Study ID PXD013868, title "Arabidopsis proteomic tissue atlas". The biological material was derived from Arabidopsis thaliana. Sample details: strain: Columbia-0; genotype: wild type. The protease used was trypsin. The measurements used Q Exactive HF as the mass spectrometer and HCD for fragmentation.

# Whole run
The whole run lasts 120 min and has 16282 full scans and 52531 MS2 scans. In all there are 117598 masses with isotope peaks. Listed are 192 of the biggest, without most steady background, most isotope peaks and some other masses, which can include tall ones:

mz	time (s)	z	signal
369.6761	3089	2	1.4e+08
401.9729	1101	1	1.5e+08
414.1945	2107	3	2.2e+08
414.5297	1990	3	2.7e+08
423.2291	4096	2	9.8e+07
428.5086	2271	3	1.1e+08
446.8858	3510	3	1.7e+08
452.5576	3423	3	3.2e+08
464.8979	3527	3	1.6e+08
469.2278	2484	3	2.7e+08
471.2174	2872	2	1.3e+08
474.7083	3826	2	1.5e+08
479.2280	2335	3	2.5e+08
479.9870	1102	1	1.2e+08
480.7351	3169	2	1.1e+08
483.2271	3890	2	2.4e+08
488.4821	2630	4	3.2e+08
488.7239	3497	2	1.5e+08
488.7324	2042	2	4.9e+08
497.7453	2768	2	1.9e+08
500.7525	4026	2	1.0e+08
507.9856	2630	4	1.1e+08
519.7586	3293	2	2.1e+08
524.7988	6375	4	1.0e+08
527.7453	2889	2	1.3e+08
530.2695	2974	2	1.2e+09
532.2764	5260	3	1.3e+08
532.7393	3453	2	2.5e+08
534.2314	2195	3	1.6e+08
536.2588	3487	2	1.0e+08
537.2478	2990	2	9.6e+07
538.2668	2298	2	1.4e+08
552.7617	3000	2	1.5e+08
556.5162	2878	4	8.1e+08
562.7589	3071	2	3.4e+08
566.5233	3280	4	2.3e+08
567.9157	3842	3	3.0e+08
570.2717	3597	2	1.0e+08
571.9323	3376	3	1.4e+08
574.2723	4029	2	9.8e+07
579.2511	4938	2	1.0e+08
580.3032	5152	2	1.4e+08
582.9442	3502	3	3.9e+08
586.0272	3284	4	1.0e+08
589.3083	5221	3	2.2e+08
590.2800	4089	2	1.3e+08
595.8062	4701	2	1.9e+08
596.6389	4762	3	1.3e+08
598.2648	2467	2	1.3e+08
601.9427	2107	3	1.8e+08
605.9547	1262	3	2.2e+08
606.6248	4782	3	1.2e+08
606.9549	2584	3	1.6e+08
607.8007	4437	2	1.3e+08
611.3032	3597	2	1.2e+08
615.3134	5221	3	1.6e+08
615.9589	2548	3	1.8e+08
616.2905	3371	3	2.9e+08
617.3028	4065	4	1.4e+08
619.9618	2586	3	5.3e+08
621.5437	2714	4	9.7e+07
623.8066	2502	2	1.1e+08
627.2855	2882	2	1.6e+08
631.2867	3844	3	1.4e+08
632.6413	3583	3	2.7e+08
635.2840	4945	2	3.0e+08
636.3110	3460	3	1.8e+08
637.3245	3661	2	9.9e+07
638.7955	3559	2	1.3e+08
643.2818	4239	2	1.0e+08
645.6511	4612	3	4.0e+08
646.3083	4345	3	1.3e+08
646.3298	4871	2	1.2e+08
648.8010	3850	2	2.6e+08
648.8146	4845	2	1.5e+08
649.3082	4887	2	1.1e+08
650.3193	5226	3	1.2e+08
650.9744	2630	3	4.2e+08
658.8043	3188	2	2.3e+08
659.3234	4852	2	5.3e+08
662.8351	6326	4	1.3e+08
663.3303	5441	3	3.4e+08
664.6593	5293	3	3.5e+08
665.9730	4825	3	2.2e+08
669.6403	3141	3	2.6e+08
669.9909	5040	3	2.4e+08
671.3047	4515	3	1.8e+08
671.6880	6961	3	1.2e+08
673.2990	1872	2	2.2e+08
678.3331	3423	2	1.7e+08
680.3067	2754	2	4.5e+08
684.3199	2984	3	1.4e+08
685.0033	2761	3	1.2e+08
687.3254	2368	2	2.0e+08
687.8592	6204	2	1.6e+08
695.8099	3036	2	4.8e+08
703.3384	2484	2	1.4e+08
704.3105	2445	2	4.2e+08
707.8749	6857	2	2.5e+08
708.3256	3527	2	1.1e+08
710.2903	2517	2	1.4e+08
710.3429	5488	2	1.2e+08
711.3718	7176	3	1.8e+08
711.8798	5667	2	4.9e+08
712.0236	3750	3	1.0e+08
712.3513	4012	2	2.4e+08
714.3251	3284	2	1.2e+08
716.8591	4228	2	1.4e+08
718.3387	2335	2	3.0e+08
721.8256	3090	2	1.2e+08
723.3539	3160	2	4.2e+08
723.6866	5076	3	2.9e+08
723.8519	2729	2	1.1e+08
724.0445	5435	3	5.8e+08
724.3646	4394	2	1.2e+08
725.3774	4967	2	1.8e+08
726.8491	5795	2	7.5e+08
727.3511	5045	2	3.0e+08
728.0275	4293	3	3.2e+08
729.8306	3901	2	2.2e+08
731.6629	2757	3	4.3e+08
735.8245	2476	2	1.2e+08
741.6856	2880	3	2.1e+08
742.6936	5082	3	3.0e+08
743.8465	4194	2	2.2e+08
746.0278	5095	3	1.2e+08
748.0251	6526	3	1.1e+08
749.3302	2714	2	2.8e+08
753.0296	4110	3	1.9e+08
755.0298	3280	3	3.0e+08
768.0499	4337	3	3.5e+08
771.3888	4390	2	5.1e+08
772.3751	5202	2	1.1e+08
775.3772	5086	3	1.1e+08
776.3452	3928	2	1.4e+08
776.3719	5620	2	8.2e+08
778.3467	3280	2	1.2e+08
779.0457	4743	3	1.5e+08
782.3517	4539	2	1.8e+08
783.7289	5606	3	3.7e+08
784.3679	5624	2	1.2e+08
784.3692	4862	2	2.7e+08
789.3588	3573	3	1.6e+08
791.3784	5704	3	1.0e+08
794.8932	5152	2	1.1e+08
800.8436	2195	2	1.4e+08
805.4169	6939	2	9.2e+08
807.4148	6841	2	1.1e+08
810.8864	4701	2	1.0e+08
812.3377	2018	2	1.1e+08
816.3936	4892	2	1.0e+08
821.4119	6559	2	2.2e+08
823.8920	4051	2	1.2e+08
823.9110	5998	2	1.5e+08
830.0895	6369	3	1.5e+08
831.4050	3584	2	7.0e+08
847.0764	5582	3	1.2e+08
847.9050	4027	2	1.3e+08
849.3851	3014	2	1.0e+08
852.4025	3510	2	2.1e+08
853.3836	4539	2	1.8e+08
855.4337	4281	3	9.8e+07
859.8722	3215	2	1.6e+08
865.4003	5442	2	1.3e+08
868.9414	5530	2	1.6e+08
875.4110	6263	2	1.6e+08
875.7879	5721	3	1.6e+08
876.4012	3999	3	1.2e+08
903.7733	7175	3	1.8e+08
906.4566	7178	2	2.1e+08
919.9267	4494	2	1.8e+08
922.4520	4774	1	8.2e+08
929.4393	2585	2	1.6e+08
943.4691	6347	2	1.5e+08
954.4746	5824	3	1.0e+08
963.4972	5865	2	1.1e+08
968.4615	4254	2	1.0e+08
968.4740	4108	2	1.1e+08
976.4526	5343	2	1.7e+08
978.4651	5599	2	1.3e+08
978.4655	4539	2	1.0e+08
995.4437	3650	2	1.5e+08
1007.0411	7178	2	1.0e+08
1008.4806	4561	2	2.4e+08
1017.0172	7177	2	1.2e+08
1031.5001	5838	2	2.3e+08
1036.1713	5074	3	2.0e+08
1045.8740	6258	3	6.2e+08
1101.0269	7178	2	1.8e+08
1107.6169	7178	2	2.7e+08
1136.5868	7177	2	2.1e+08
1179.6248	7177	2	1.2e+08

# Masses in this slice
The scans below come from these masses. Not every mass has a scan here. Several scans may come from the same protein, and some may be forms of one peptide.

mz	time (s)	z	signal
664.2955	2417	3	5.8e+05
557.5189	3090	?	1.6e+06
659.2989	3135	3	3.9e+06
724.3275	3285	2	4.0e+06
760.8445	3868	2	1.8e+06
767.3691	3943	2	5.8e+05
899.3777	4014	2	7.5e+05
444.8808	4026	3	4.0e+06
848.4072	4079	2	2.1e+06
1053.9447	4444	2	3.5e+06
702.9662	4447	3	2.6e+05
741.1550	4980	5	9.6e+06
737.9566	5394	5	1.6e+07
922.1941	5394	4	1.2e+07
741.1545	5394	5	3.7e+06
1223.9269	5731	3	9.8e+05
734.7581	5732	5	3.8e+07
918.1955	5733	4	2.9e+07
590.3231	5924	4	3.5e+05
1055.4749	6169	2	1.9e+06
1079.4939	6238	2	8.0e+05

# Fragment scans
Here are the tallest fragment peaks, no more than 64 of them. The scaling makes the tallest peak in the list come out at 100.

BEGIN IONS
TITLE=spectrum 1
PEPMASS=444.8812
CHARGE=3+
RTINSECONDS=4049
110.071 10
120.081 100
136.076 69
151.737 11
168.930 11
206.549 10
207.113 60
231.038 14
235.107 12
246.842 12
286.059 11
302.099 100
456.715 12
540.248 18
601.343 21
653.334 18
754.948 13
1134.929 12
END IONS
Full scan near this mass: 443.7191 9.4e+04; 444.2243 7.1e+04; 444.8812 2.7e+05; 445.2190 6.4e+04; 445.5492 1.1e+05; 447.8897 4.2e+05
Peptide candidates: not identified

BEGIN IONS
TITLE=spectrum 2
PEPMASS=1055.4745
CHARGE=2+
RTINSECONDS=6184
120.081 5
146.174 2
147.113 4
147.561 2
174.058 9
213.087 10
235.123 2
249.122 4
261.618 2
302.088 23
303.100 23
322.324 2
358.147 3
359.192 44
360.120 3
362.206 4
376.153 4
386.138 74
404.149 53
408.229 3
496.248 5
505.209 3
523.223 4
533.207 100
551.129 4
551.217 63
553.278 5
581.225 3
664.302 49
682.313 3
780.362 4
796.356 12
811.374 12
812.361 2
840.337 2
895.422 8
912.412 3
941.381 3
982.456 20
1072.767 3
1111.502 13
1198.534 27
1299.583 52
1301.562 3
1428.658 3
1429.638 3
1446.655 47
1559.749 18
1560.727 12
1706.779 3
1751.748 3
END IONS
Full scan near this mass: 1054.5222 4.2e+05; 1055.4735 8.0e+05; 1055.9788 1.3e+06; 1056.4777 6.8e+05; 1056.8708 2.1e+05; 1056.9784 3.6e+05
Peptide candidates:
* (ac)-METFLFTSESVNEGHPDK (99%)
Protein: S-adenosylmethionine synthase 3 (METK3, Q9SJL8) (or a close relative)
Ion assignments: 120.081 = imm(F), 147.113 = y1, 174.058 = b1, 213.087 = internal-PD, 249.122 = internal-TF, 303.100 = b2, 359.192 = y3, 362.206 = internal-TFL, 376.153 = a3, 386.138 = b3-18, 404.149 = b3, 408.229 = internal-FLF, 496.248 = y4, 523.223 = a4, 533.207 = b4-18, 551.217 = b4, 553.278 = y5, 664.302 = b5, 682.313 = y6, 780.362 = y14^2, 796.356 = y7, 811.374 = b6, 895.422 = y8, 912.412 = b7, 982.456 = y9, 1111.502 = y10, 1198.534 = y11, 1299.583 = y12, 1428.658 = b12, 1429.638 = y13-17, 1446.655 = y13, 1559.749 = y14, 1706.779 = y15, 1751.748 = b15

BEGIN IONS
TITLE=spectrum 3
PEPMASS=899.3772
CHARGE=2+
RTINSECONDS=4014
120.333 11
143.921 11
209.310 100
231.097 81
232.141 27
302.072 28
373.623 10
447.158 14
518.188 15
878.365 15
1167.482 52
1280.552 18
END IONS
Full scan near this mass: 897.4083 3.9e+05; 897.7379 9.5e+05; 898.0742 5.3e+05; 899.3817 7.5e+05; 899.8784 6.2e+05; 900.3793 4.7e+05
Peptide candidates:
* AMDEAIAAM(ox)N(deam)GMDLDGR (75%)
* something unlisted (25%)
Protein: Glycine-rich RNA-binding protein RZ1A (RZ1A, Q9LIN3), if the peptide is right
Ion assignments: 232.141 = y2, 447.158 = b4, 518.188 = b5, 878.365 = y8, 1167.482 = y11, 1280.552 = y12

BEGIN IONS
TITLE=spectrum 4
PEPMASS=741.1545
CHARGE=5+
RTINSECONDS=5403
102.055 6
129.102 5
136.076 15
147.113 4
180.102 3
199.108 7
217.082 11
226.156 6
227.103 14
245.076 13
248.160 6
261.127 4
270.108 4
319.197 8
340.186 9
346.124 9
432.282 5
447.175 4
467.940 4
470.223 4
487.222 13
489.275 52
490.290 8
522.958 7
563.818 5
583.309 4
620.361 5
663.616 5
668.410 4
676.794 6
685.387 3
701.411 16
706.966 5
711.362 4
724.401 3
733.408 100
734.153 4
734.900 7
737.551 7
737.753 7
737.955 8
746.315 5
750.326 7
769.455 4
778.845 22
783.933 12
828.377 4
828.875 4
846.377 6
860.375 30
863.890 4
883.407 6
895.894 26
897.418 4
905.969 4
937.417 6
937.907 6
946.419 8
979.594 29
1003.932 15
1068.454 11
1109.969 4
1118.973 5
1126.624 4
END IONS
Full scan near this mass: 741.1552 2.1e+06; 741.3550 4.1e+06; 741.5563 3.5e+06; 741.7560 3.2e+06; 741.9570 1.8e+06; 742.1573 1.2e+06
Peptide candidates:
* KPEDIGAGDQGHM(ox)FGYATDETPELM(ox)PLTHVLATK (75%)
* something unlisted (25%)
Protein: S-adenosylmethionine synthase 3 (METK3, Q9SJL8), if the peptide is right
Ion assignments: 102.055 = imm(E), 129.102 = y1-18, 136.076 = imm(Y), 147.113 = y1, 199.108 = internal-TP, 217.082 = internal-TD, 226.156 = b2, 227.103 = b4-17^2, 245.076 = internal-ED, 248.160 = y2, 261.127 = internal-LM(ox), 319.197 = y3, 340.186 = internal-PEL, 346.124 = internal-TDE, 432.282 = y4, 447.175 = internal-TDET, 470.223 = b4, 487.222 = internal-PELM(ox), 489.275 = y13^3, 522.958 = y14^3, 563.818 = y10^2, 583.309 = b5, 620.361 = y11^2, 668.410 = y6, 676.794 = b13^2, 701.411 = y13-64^2, 711.362 = b7, 724.401 = y13-18^2, 733.408 = y13^2, 737.551 = prec-18^5, 737.753 = prec-17^5, 737.955 = prec-17^5 13C, 746.315 = b21^3, 750.326 = b14^2, 769.455 = y7, 778.845 = b15^2, 783.933 = y14^2, 860.375 = b16^2, 883.407 = b9, 895.894 = b17^2, 905.969 = y16^2, 937.417 = b18-18^2, 937.907 = b18-17^2, 946.419 = b18^2, 979.594 = y9, 1003.932 = b19^2, 1068.454 = b20^2, 1109.969 = b21-18^2, 1118.973 = b21^2, 1126.624 = y10

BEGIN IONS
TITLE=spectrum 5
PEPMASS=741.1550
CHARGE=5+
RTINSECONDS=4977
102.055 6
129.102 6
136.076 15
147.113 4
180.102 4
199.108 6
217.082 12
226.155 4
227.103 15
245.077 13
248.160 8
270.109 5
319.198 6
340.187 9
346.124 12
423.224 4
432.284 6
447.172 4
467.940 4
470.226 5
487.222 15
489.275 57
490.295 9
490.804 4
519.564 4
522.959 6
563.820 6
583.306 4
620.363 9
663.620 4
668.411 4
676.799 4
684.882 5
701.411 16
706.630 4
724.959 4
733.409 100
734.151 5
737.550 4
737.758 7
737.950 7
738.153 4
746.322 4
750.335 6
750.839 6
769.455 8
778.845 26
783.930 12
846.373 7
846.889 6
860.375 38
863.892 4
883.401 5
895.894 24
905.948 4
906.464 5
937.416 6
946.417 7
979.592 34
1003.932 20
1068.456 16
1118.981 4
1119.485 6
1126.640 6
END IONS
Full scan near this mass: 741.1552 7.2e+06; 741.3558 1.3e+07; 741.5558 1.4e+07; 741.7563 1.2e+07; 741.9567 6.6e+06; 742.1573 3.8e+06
Peptide candidates:
* KPEDIGAGDQGHM(ox)FGYATDETPELM(ox)PLTHVLATK (75%)
* something unlisted (25%)
Protein: S-adenosylmethionine synthase 3 (METK3, Q9SJL8), if the peptide is right
Ion assignments: 102.055 = imm(E), 129.102 = y1-18, 136.076 = imm(Y), 147.113 = y1, 199.108 = internal-TP, 217.082 = internal-TD, 226.155 = b2, 227.103 = b4-17^2, 245.077 = internal-ED, 248.160 = y2, 319.198 = y3, 340.187 = internal-PEL, 346.124 = internal-TDE, 432.284 = y4, 447.172 = internal-TDET, 470.226 = b4, 487.222 = internal-PELM(ox), 489.275 = y13^3, 490.295 = y9^2, 519.564 = b15^3, 522.959 = y14^3, 563.820 = y10^2, 583.306 = b5, 620.363 = y11^2, 668.411 = y6, 676.799 = b13^2, 684.882 = y12^2, 701.411 = y13-64^2, 733.409 = y13^2, 737.550 = prec-18^5, 737.758 = prec-17^5, 746.322 = b21^3, 750.335 = b14^2, 750.839 = b14^2 13C, 769.455 = y7, 778.845 = b15^2, 783.930 = y14^2, 860.375 = b16^2, 895.894 = b17^2, 937.416 = b18-18^2, 946.417 = b18^2, 979.592 = y9, 1003.932 = b19^2, 1068.456 = b20^2, 1118.981 = b21^2, 1119.485 = b21^2 13C, 1126.640 = y10

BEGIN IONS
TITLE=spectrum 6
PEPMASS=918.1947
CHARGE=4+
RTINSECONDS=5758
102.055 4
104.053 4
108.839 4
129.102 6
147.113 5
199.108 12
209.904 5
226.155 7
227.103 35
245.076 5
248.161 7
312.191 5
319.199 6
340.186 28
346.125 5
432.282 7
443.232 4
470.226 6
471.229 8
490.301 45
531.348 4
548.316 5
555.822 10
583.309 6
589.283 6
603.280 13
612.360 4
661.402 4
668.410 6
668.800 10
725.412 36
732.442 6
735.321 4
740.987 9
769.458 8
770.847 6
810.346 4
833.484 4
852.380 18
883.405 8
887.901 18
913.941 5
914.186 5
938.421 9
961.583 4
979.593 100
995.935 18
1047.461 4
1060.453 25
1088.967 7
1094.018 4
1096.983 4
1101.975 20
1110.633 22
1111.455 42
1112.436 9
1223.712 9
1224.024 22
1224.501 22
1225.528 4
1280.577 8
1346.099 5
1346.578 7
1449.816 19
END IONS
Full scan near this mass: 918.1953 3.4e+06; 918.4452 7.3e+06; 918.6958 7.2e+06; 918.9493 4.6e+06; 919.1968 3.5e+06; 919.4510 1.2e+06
Peptide candidates:
* KPEDIGAGDQGHMFGYATDETPELMPLTHVLATK (90%)
* KPEEVGAGDQGHMFGYATDETPELMPLTHVLATK (5%)
The fragments do not clearly separate these candidates.
Protein: S-adenosylmethionine synthase 3 (METK3, Q9SJL8)
Ion assignments (top candidate): 102.055 = imm(E), 104.053 = imm(M), 129.102 = y1-18, 147.113 = y1, 199.108 = internal-TP, 226.155 = b2, 227.103 = b4-17^2, 245.076 = internal-ED, 248.161 = y2, 312.191 = internal-PLT, 319.199 = y3, 340.186 = internal-PEL, 346.125 = internal-TDE, 432.282 = y4, 443.232 = internal-MPLT, 470.226 = b4, 471.229 = internal-PELM, 490.301 = y9^2, 531.348 = y5, 548.316 = internal-PLTHV, 555.822 = y10^2, 583.309 = b5, 603.280 = b12^2, 612.360 = y11^2, 661.402 = internal-PLTHVL, 668.410 = y6, 668.800 = b13^2, 725.412 = y13^2, 740.987 = b21^3, 769.458 = y7, 770.847 = b15^2, 852.380 = b16^2, 887.901 = b17^2, 913.941 = prec-17^4, 914.186 = prec-17^4 13C, 938.421 = b18^2, 961.583 = y9-18, 979.593 = y9, 995.935 = b19^2, 1060.453 = b20^2, 1101.975 = b21-18^2, 1110.633 = y10, 1223.712 = y11, 1224.024 = b23^2, 1280.577 = b24^2, 1346.099 = b25^2, 1449.816 = y13

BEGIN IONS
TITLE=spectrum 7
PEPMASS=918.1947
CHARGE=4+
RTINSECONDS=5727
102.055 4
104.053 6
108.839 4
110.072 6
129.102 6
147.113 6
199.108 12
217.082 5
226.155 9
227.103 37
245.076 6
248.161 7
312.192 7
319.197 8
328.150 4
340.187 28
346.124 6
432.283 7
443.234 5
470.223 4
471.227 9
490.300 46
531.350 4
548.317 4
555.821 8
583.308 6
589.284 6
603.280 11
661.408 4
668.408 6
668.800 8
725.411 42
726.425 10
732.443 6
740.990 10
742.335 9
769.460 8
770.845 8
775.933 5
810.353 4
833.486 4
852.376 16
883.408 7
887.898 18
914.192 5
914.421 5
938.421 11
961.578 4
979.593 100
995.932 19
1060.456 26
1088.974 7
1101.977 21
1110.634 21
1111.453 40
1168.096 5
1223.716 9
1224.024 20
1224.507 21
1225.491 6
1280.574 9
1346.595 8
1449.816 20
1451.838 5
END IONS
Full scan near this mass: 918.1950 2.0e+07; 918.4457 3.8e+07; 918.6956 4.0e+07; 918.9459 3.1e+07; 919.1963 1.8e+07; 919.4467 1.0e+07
The same precursor as scan 6. Shared peaks include that scan's y7, y9, y9^2, y10, y10^2, y11, y13 and y13^2.
Peptide candidates:
* KPEDIGAGDQGHMFGYATDETPELMPLTHVLATK (85%)
* KPEEVGAGDQGHMFGYATDETPELMPLTHVLATK (10%)
The fragments do not clearly separate these candidates.
Protein: S-adenosylmethionine synthase 3 (METK3, Q9SJL8)
Ion assignments (top candidate): 102.055 = imm(E), 104.053 = imm(M), 110.072 = imm(H), 129.102 = y1-18, 147.113 = y1, 199.108 = internal-TP, 217.082 = internal-TD, 226.155 = b2, 227.103 = b4-17^2, 245.076 = internal-ED, 248.161 = y2, 312.192 = internal-PLT, 319.197 = y3, 328.150 = internal-ETP, 340.187 = internal-PEL, 346.124 = internal-TDE, 432.283 = y4, 443.234 = internal-MPLT, 470.223 = b4, 471.227 = internal-PELM, 490.300 = y9^2, 531.350 = y5, 548.317 = internal-PLTHV, 555.821 = y10^2, 583.308 = b5, 603.280 = b12^2, 668.408 = y6, 668.800 = b13^2, 725.411 = y13^2, 740.990 = b21^3, 742.335 = b14^2, 769.460 = y7, 770.845 = b15^2, 775.933 = y14^2, 852.376 = b16^2, 883.408 = b9, 887.898 = b17^2, 938.421 = b18^2, 961.578 = y9-18, 979.593 = y9, 995.932 = b19^2, 1060.456 = b20^2, 1101.977 = b21-18^2, 1110.634 = y10, 1223.716 = y11, 1224.024 = b23^2, 1280.574 = b24^2, 1449.816 = y13

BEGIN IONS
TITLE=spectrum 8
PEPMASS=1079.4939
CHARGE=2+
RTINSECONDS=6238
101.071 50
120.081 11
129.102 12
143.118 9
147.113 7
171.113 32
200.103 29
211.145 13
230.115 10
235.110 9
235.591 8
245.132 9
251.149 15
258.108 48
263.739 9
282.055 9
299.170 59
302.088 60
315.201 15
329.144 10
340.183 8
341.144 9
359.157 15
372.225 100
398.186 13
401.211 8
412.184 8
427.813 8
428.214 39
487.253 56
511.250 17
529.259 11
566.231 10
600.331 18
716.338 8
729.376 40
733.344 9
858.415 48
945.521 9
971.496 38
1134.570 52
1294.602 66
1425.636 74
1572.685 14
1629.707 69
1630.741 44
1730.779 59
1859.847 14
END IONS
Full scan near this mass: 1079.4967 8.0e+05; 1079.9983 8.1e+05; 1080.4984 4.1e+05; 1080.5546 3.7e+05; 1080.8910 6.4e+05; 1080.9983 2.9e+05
Peptide candidates:
* VAQETGFMC(cam)YIEEIDGPAK (99%)
Protein: Endochitinase CHI (CHI, O24603)
Ion assignments: 101.071 = imm(Q), 120.081 = imm(F), 129.102 = y1-18, 143.118 = a2, 147.113 = y1, 171.113 = b2, 200.103 = internal-AQ, 230.115 = internal-QE-28, 258.108 = internal-QE, 299.170 = b3, 315.201 = y3, 329.144 = internal-AQE, 341.144 = internal-DGPA, 359.157 = internal-QET, 372.225 = y4, 428.214 = b4, 487.253 = y5, 511.250 = b5-18, 529.259 = b5, 566.231 = internal-C(cam)YIE, 600.331 = y6, 716.338 = b7-17, 729.376 = y7, 733.344 = b7, 858.415 = y8, 971.496 = y9, 1134.570 = y10, 1294.602 = y11, 1425.636 = y12, 1572.685 = y13, 1629.707 = y14, 1730.779 = y15, 1859.847 = y16

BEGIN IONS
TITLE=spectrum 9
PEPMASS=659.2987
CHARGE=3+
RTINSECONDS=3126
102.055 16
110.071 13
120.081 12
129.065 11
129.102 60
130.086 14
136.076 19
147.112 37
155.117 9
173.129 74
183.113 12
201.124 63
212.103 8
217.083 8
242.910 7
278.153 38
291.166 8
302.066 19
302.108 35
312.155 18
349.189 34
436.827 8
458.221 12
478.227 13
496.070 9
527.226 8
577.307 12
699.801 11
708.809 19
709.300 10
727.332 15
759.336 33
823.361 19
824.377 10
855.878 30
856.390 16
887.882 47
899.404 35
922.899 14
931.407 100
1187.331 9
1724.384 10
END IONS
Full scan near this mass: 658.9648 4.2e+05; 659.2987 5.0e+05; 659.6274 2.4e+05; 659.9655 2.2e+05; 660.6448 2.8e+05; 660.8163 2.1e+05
Peptide candidates:
* LSEQTERYDEM(ox)VEAMK picked at isotope +1 (99%)
Protein: 14-3-3-like protein GF14 epsilon (GRF10, P48347)
Ion assignments: 102.055 = imm(E), 129.102 = y1-18, 130.086 = y1-17, 136.076 = imm(Y), 147.112 = y1, 173.129 = a2, 183.113 = b2-18, 201.124 = b2, 217.083 = internal-SE, 278.153 = y2, 312.155 = b3-18, 349.189 = y3, 458.221 = b4, 478.227 = y4, 577.307 = y5, 699.801 = b11^2, 708.809 = y11^2, 727.332 = y12-64^2, 759.336 = y12^2, 823.361 = y13^2, 887.882 = y14^2, 899.404 = y15-64^2, 922.899 = y15-17^2, 931.407 = y15^2

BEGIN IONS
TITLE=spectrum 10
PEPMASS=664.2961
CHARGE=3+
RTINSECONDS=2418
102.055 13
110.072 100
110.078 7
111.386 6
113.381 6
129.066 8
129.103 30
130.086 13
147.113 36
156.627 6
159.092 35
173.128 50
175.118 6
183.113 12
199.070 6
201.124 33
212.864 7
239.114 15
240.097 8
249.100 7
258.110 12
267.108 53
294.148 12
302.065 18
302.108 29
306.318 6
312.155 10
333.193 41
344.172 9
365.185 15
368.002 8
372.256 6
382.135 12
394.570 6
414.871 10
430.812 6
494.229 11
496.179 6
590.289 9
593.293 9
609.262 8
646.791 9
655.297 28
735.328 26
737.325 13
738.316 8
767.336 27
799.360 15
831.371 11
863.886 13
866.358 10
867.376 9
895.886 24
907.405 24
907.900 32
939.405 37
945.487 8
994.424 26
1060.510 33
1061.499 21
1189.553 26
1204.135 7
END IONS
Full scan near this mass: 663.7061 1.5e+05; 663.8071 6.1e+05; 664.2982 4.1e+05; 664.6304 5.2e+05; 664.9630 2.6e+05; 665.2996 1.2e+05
Peptide candidates:
* LSEQTERYDEM(ox)VEAM(ox)K (99%)
Protein: 14-3-3-like protein GF14 epsilon (GRF10, P48347)
Ion assignments: 102.055 = imm(E), 129.103 = y1-18, 130.086 = y1-17, 147.113 = y1, 173.128 = a2, 183.113 = b2-18, 201.124 = b2, 294.148 = y2, 312.155 = b3-18, 365.185 = y3, 494.229 = y4, 593.293 = y5, 767.336 = y12^2, 799.360 = y13-64^2, 831.371 = y13^2, 863.886 = y14-64^2, 895.886 = y14^2, 907.405 = y15-64^2, 907.900 = y15-64^2 13C, 939.405 = y15^2

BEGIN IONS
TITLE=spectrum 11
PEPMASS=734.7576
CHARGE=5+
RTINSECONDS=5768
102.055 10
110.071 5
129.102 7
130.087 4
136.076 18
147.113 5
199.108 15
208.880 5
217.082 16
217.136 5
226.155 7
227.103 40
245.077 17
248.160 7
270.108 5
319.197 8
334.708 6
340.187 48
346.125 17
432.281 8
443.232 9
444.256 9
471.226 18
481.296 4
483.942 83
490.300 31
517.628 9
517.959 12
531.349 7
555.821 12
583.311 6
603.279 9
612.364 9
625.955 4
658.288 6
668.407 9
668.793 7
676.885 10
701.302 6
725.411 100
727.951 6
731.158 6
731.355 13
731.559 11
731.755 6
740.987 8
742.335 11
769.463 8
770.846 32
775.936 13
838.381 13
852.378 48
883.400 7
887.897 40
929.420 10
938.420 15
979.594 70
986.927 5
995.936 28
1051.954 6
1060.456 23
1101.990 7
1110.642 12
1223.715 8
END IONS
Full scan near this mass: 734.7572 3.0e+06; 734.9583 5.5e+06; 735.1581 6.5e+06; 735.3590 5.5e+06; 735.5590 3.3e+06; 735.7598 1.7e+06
Peptide candidates:
* KPEEVGAGDQGHMFGYATDETPELMPLTHVLATK (45%)
* KPEDIGAGDQGHMFGYATDETPELMPLTHVLATK (45%)
The fragments do not clearly separate these candidates.
Protein: S-adenosylmethionine synthase 4 (METK4, Q9LUT2), if the peptide is right
Ion assignments (top candidate): 102.055 = imm(E), 110.071 = imm(H), 129.102 = y1-18, 130.087 = y1-17, 136.076 = imm(Y), 147.113 = y1, 199.108 = internal-TP, 217.082 = internal-TD, 226.155 = b2, 227.103 = internal-PE, 245.077 = internal-DE, 248.160 = y2, 319.197 = y3, 334.708 = y6^2, 340.187 = internal-PEL, 346.125 = internal-TDE, 432.281 = y4, 443.232 = internal-MPLT, 471.226 = internal-PELM, 481.296 = y9-18^2, 483.942 = y13^3, 490.300 = y9^2, 517.628 = y14^3, 517.959 = y14^3 13C, 531.349 = y5, 555.821 = y10^2, 583.311 = b5, 603.279 = b12^2, 612.364 = y11^2, 625.955 = b18^3, 668.407 = y6, 668.793 = b13^2, 676.885 = y12^2, 725.411 = y13^2, 731.158 = prec-18^5, 731.355 = prec-17^5, 731.559 = prec-17^5 13C, 731.755 = prec-17^5 13C2, 740.987 = b21^3, 742.335 = b14^2, 769.463 = y7, 770.846 = b15^2, 775.936 = y14^2, 852.378 = b16^2, 887.897 = b17^2, 929.420 = b18-18^2, 938.420 = b18^2, 979.594 = y9, 986.927 = b19-18^2, 995.936 = b19^2, 1060.456 = b20^2, 1110.642 = y10, 1223.715 = y11

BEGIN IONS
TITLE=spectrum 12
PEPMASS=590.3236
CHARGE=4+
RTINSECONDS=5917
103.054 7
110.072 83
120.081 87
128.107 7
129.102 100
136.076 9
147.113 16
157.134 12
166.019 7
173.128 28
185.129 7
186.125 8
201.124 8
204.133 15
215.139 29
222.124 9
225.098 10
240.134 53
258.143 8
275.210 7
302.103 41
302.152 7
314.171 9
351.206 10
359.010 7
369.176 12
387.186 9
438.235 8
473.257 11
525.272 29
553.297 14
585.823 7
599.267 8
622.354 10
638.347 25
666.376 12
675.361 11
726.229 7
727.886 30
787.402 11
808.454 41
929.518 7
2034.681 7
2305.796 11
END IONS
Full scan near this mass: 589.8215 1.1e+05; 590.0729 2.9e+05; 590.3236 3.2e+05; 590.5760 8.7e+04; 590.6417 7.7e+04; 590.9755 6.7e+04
Peptide candidates:
* EKEIAIVSHSGFLHGLLSSFGK picked at isotope +2 (99%)
Protein: Phosphoglycerate mutase-like protein (PGM, Q8GY96)
Ion assignments: 110.072 = imm(H), 120.081 = imm(F), 129.102 = y1-18, 147.113 = y1, 157.134 = internal-IA-28, 173.128 = internal-LS-28, 185.129 = internal-IA, 186.125 = y2-18, 201.124 = internal-LS, 204.133 = y2, 225.098 = internal-SH, 240.134 = b2-18, 258.143 = b2, 314.171 = internal-EIA, 351.206 = y3, 369.176 = b3-18, 387.186 = b3, 438.235 = y4, 473.257 = y9^2, 525.272 = y5, 553.297 = b5-18, 638.347 = y6, 666.376 = b6-18, 675.361 = y13^2, 787.402 = y15^2, 808.454 = y8

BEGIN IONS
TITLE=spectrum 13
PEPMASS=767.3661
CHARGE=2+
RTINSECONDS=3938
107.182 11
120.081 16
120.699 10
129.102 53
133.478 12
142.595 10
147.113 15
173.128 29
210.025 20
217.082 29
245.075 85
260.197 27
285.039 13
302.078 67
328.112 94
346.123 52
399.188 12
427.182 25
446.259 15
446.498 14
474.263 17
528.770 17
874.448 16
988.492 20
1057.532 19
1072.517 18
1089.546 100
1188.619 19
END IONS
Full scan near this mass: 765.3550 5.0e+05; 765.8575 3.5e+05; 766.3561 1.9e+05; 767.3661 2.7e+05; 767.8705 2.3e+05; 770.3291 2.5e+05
Peptide candidates:
* DETVTNDEIAADLK (99%)
Protein: S-adenosylmethionine synthase 3 (METK3, Q9SJL8) (or a close relative)
Ion assignments: 129.102 = y1-18, 147.113 = y1, 217.082 = a2, 245.075 = b2, 260.197 = y2, 328.112 = b3-18, 346.123 = b3, 427.182 = b4-18, 446.259 = y4, 874.448 = y8, 988.492 = y9, 1072.517 = y10-17, 1089.546 = y10, 1188.619 = y11

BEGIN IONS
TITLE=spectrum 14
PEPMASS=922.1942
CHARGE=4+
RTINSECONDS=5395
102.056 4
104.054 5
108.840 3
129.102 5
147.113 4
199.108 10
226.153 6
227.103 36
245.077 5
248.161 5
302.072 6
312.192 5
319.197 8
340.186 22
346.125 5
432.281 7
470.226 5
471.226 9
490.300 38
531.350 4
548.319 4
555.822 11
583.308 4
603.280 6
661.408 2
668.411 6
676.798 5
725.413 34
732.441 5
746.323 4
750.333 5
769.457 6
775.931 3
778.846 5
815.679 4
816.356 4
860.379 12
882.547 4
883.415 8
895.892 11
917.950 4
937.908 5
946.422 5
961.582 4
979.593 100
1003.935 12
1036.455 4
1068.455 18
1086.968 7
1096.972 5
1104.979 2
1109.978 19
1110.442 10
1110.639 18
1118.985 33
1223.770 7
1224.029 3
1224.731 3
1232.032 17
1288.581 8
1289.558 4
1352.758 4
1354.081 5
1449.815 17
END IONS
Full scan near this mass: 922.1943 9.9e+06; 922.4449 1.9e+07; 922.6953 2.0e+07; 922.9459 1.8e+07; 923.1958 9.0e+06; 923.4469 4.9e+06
Against scan 6, this peptide measures about 16.00 Da heavier. Shared peaks include scan 6's y6, y7, y9, y9^2, y10, y10^2, y13 and y13^2. Shifted by that mass, divided by the ion's charge: that scan's b13^2 to 676.798, b15^2 to 778.846, b16^2 to 860.379, b17^2 to 895.892, b18^2 to 946.422.
Peptide candidates:
* KPEDIGAGDQGHM(ox)FGYATDETPELMPLTHVLATK (90%)
* KPEEVGAGDQGHM(ox)FGYATDETPELMPLTHVLATK (5%)
The fragments do not clearly separate these candidates.
Protein: S-adenosylmethionine synthase 3 (METK3, Q9SJL8)
Ion assignments (top candidate): 102.056 = imm(E), 104.054 = imm(M), 129.102 = y1-18, 147.113 = y1, 199.108 = internal-TP, 226.153 = b2, 227.103 = b4-17^2, 245.077 = internal-ED, 248.161 = y2, 312.192 = internal-PLT, 319.197 = y3, 340.186 = internal-PEL, 346.125 = internal-TDE, 432.281 = y4, 470.226 = b4, 471.226 = internal-PELM, 490.300 = y9^2, 531.350 = y5, 548.319 = internal-PLTHV, 555.822 = y10^2, 583.308 = b5, 603.280 = b12^2, 661.408 = internal-PLTHVL, 668.411 = y6, 676.798 = b13^2, 725.413 = y13^2, 746.323 = b21^3, 750.333 = b14^2, 769.457 = y7, 775.931 = y14^2, 778.846 = b15^2, 860.379 = b16^2, 882.547 = y8, 883.415 = b9, 895.892 = b17^2, 917.950 = prec-17^4, 937.908 = b18-17^2, 946.422 = b18^2, 961.582 = y9-18, 979.593 = y9, 1003.935 = b19^2, 1068.455 = b20^2, 1109.978 = b21-18^2, 1110.639 = y10, 1118.985 = b21^2, 1232.032 = b23^2, 1288.581 = b24^2, 1352.758 = y12, 1354.081 = b25^2, 1449.815 = y13

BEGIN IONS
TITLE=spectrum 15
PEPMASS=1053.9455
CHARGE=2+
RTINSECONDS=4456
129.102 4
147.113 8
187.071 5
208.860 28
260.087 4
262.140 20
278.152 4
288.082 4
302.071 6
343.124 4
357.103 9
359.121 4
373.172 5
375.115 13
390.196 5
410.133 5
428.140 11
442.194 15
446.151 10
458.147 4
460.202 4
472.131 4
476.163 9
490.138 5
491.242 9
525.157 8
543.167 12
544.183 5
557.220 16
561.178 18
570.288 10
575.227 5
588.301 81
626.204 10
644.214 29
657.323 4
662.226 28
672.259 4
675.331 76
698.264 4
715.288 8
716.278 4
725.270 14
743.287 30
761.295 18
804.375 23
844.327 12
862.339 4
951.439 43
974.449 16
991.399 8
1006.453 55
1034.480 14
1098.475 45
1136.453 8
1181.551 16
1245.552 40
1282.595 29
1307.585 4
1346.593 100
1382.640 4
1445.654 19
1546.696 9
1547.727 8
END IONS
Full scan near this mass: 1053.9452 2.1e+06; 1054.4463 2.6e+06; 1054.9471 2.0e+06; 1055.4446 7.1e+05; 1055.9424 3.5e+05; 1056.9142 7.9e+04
Peptide candidates:
* ADDGSDTVTFM(ox)FESPTQDK (99%)
Protein: Proliferating cell nuclear antigen 2 (PCNA2, Q9ZW35)
Ion assignments: 129.102 = y1-18, 147.113 = y1, 187.071 = b2, 260.087 = internal-DGS, 262.140 = y2, 288.082 = internal-DDG, 359.121 = b4, 373.172 = y3-17, 375.115 = internal-DDGS, 390.196 = y3, 428.140 = b5-18, 442.194 = internal-PTQD, 446.151 = b5, 491.242 = y4, 543.167 = b6-18, 561.178 = b6, 570.288 = y5-18, 588.301 = y5, 644.214 = b7-18, 657.323 = y6-18, 662.226 = b7, 675.331 = y6, 743.287 = b8-18, 761.295 = b8, 804.375 = y7, 844.327 = b9-18, 862.339 = b9, 951.439 = y8, 991.399 = b10-18, 1034.480 = y9-64, 1098.475 = y9, 1181.551 = y10-64, 1245.552 = y10, 1282.595 = y11-64, 1346.593 = y11, 1445.654 = y12, 1546.696 = y13

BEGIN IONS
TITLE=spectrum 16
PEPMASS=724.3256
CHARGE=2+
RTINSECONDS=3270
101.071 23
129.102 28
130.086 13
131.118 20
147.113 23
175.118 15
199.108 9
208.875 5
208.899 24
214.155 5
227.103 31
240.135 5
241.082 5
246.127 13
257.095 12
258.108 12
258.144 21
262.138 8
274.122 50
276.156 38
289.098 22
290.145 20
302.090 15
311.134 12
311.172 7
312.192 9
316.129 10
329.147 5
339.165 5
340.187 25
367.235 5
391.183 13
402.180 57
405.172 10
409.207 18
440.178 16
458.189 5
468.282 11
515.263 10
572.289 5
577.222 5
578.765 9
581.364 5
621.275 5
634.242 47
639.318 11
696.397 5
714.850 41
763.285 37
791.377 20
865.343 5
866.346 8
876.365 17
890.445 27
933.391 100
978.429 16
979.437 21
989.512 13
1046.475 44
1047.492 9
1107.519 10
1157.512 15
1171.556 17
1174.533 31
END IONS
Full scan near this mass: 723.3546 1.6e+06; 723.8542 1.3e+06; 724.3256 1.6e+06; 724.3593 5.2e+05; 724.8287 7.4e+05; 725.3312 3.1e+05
Peptide candidates:
* LC(cam)QLGLEGGDDDR (99%)
Protein: ARM repeat superfamily protein (At2g41830, F4ILW4)
Ion assignments: 101.071 = imm(Q), 175.118 = y1, 246.127 = a2, 274.122 = b2, 289.098 = internal-C(cam)Q, 290.145 = y2, 402.180 = b3, 405.172 = y3, 458.189 = y9-18^2, 515.263 = b4, 572.289 = b5, 577.222 = y5, 578.765 = y11-18^2, 634.242 = y6, 763.285 = y7, 876.365 = y8, 933.391 = y9, 1046.475 = y10, 1157.512 = y11-17, 1174.533 = y11
Likely also present: EAQEVVTEADVEK/2 at m/z 723.85, with 147.113 = y1, 276.156 = y2, 329.147 = b3, 791.377 = y7, 890.445 = y8, 989.512 = y9

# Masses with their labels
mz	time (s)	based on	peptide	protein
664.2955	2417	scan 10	LSEQTERYDEM(ox)VEAM(ox)K	GRF10
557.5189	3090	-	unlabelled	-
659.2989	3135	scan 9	LSEQTERYDEM(ox)VEAMK picked at isotope +1	GRF10
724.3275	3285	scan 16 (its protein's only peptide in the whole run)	LC(cam)QLGLEGGDDDR	ARM repeat superfamily protein (F4ILW4) (rests on one peptide)
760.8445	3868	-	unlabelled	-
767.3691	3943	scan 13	DETVTNDEIAADLK	METK3 (or a close relative)
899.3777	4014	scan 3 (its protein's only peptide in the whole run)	AMDEAIAAM(ox)N(deam)GMDLDGR (uncertain)	RZ1A, if the peptide is right (rests on one peptide)
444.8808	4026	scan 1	unlabelled	-
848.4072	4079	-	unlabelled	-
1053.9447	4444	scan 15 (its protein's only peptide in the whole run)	ADDGSDTVTFM(ox)FESPTQDK	PCNA2 (rests on one peptide)
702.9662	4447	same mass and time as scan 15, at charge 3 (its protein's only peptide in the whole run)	ADDGSDTVTFM(ox)FESPTQDK	PCNA2 (rests on one peptide)
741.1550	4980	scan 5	KPEDIGAGDQGHM(ox)FGYATDETPELM(ox)PLTHVLATK (uncertain)	METK3, if the peptide is right
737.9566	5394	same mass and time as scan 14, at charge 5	KPEDIGAGDQGHM(ox)FGYATDETPELMPLTHVLATK	METK3
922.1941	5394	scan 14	KPEDIGAGDQGHM(ox)FGYATDETPELMPLTHVLATK	METK3
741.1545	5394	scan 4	KPEDIGAGDQGHM(ox)FGYATDETPELM(ox)PLTHVLATK (uncertain)	METK3, if the peptide is right
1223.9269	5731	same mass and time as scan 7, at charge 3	KPEDIGAGDQGHMFGYATDETPELMPLTHVLATK	METK3
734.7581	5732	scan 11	KPEEVGAGDQGHMFGYATDETPELMPLTHVLATK (only a guess)	METK4, if the peptide is right
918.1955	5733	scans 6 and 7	KPEDIGAGDQGHMFGYATDETPELMPLTHVLATK	METK3
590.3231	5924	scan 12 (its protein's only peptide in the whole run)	EKEIAIVSHSGFLHGLLSSFGK picked at isotope +2	PGM (rests on one peptide)
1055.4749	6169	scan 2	(ac)-METFLFTSESVNEGHPDK	METK3 (or a close relative)
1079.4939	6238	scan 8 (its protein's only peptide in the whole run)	VAQETGFMC(cam)YIEEIDGPAK	CHI (rests on one peptide)

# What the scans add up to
- Scans 2, 6, 7, 13 and 14: 3 peptides of S-adenosylmethionine synthase 3 (METK3, Q9SJL8). These scans cover residues 1-18, 114-147 and 198-211 of its 390 residues. 2 of the peptides could also come from a close relative. Scans 4 and 5 may belong here too.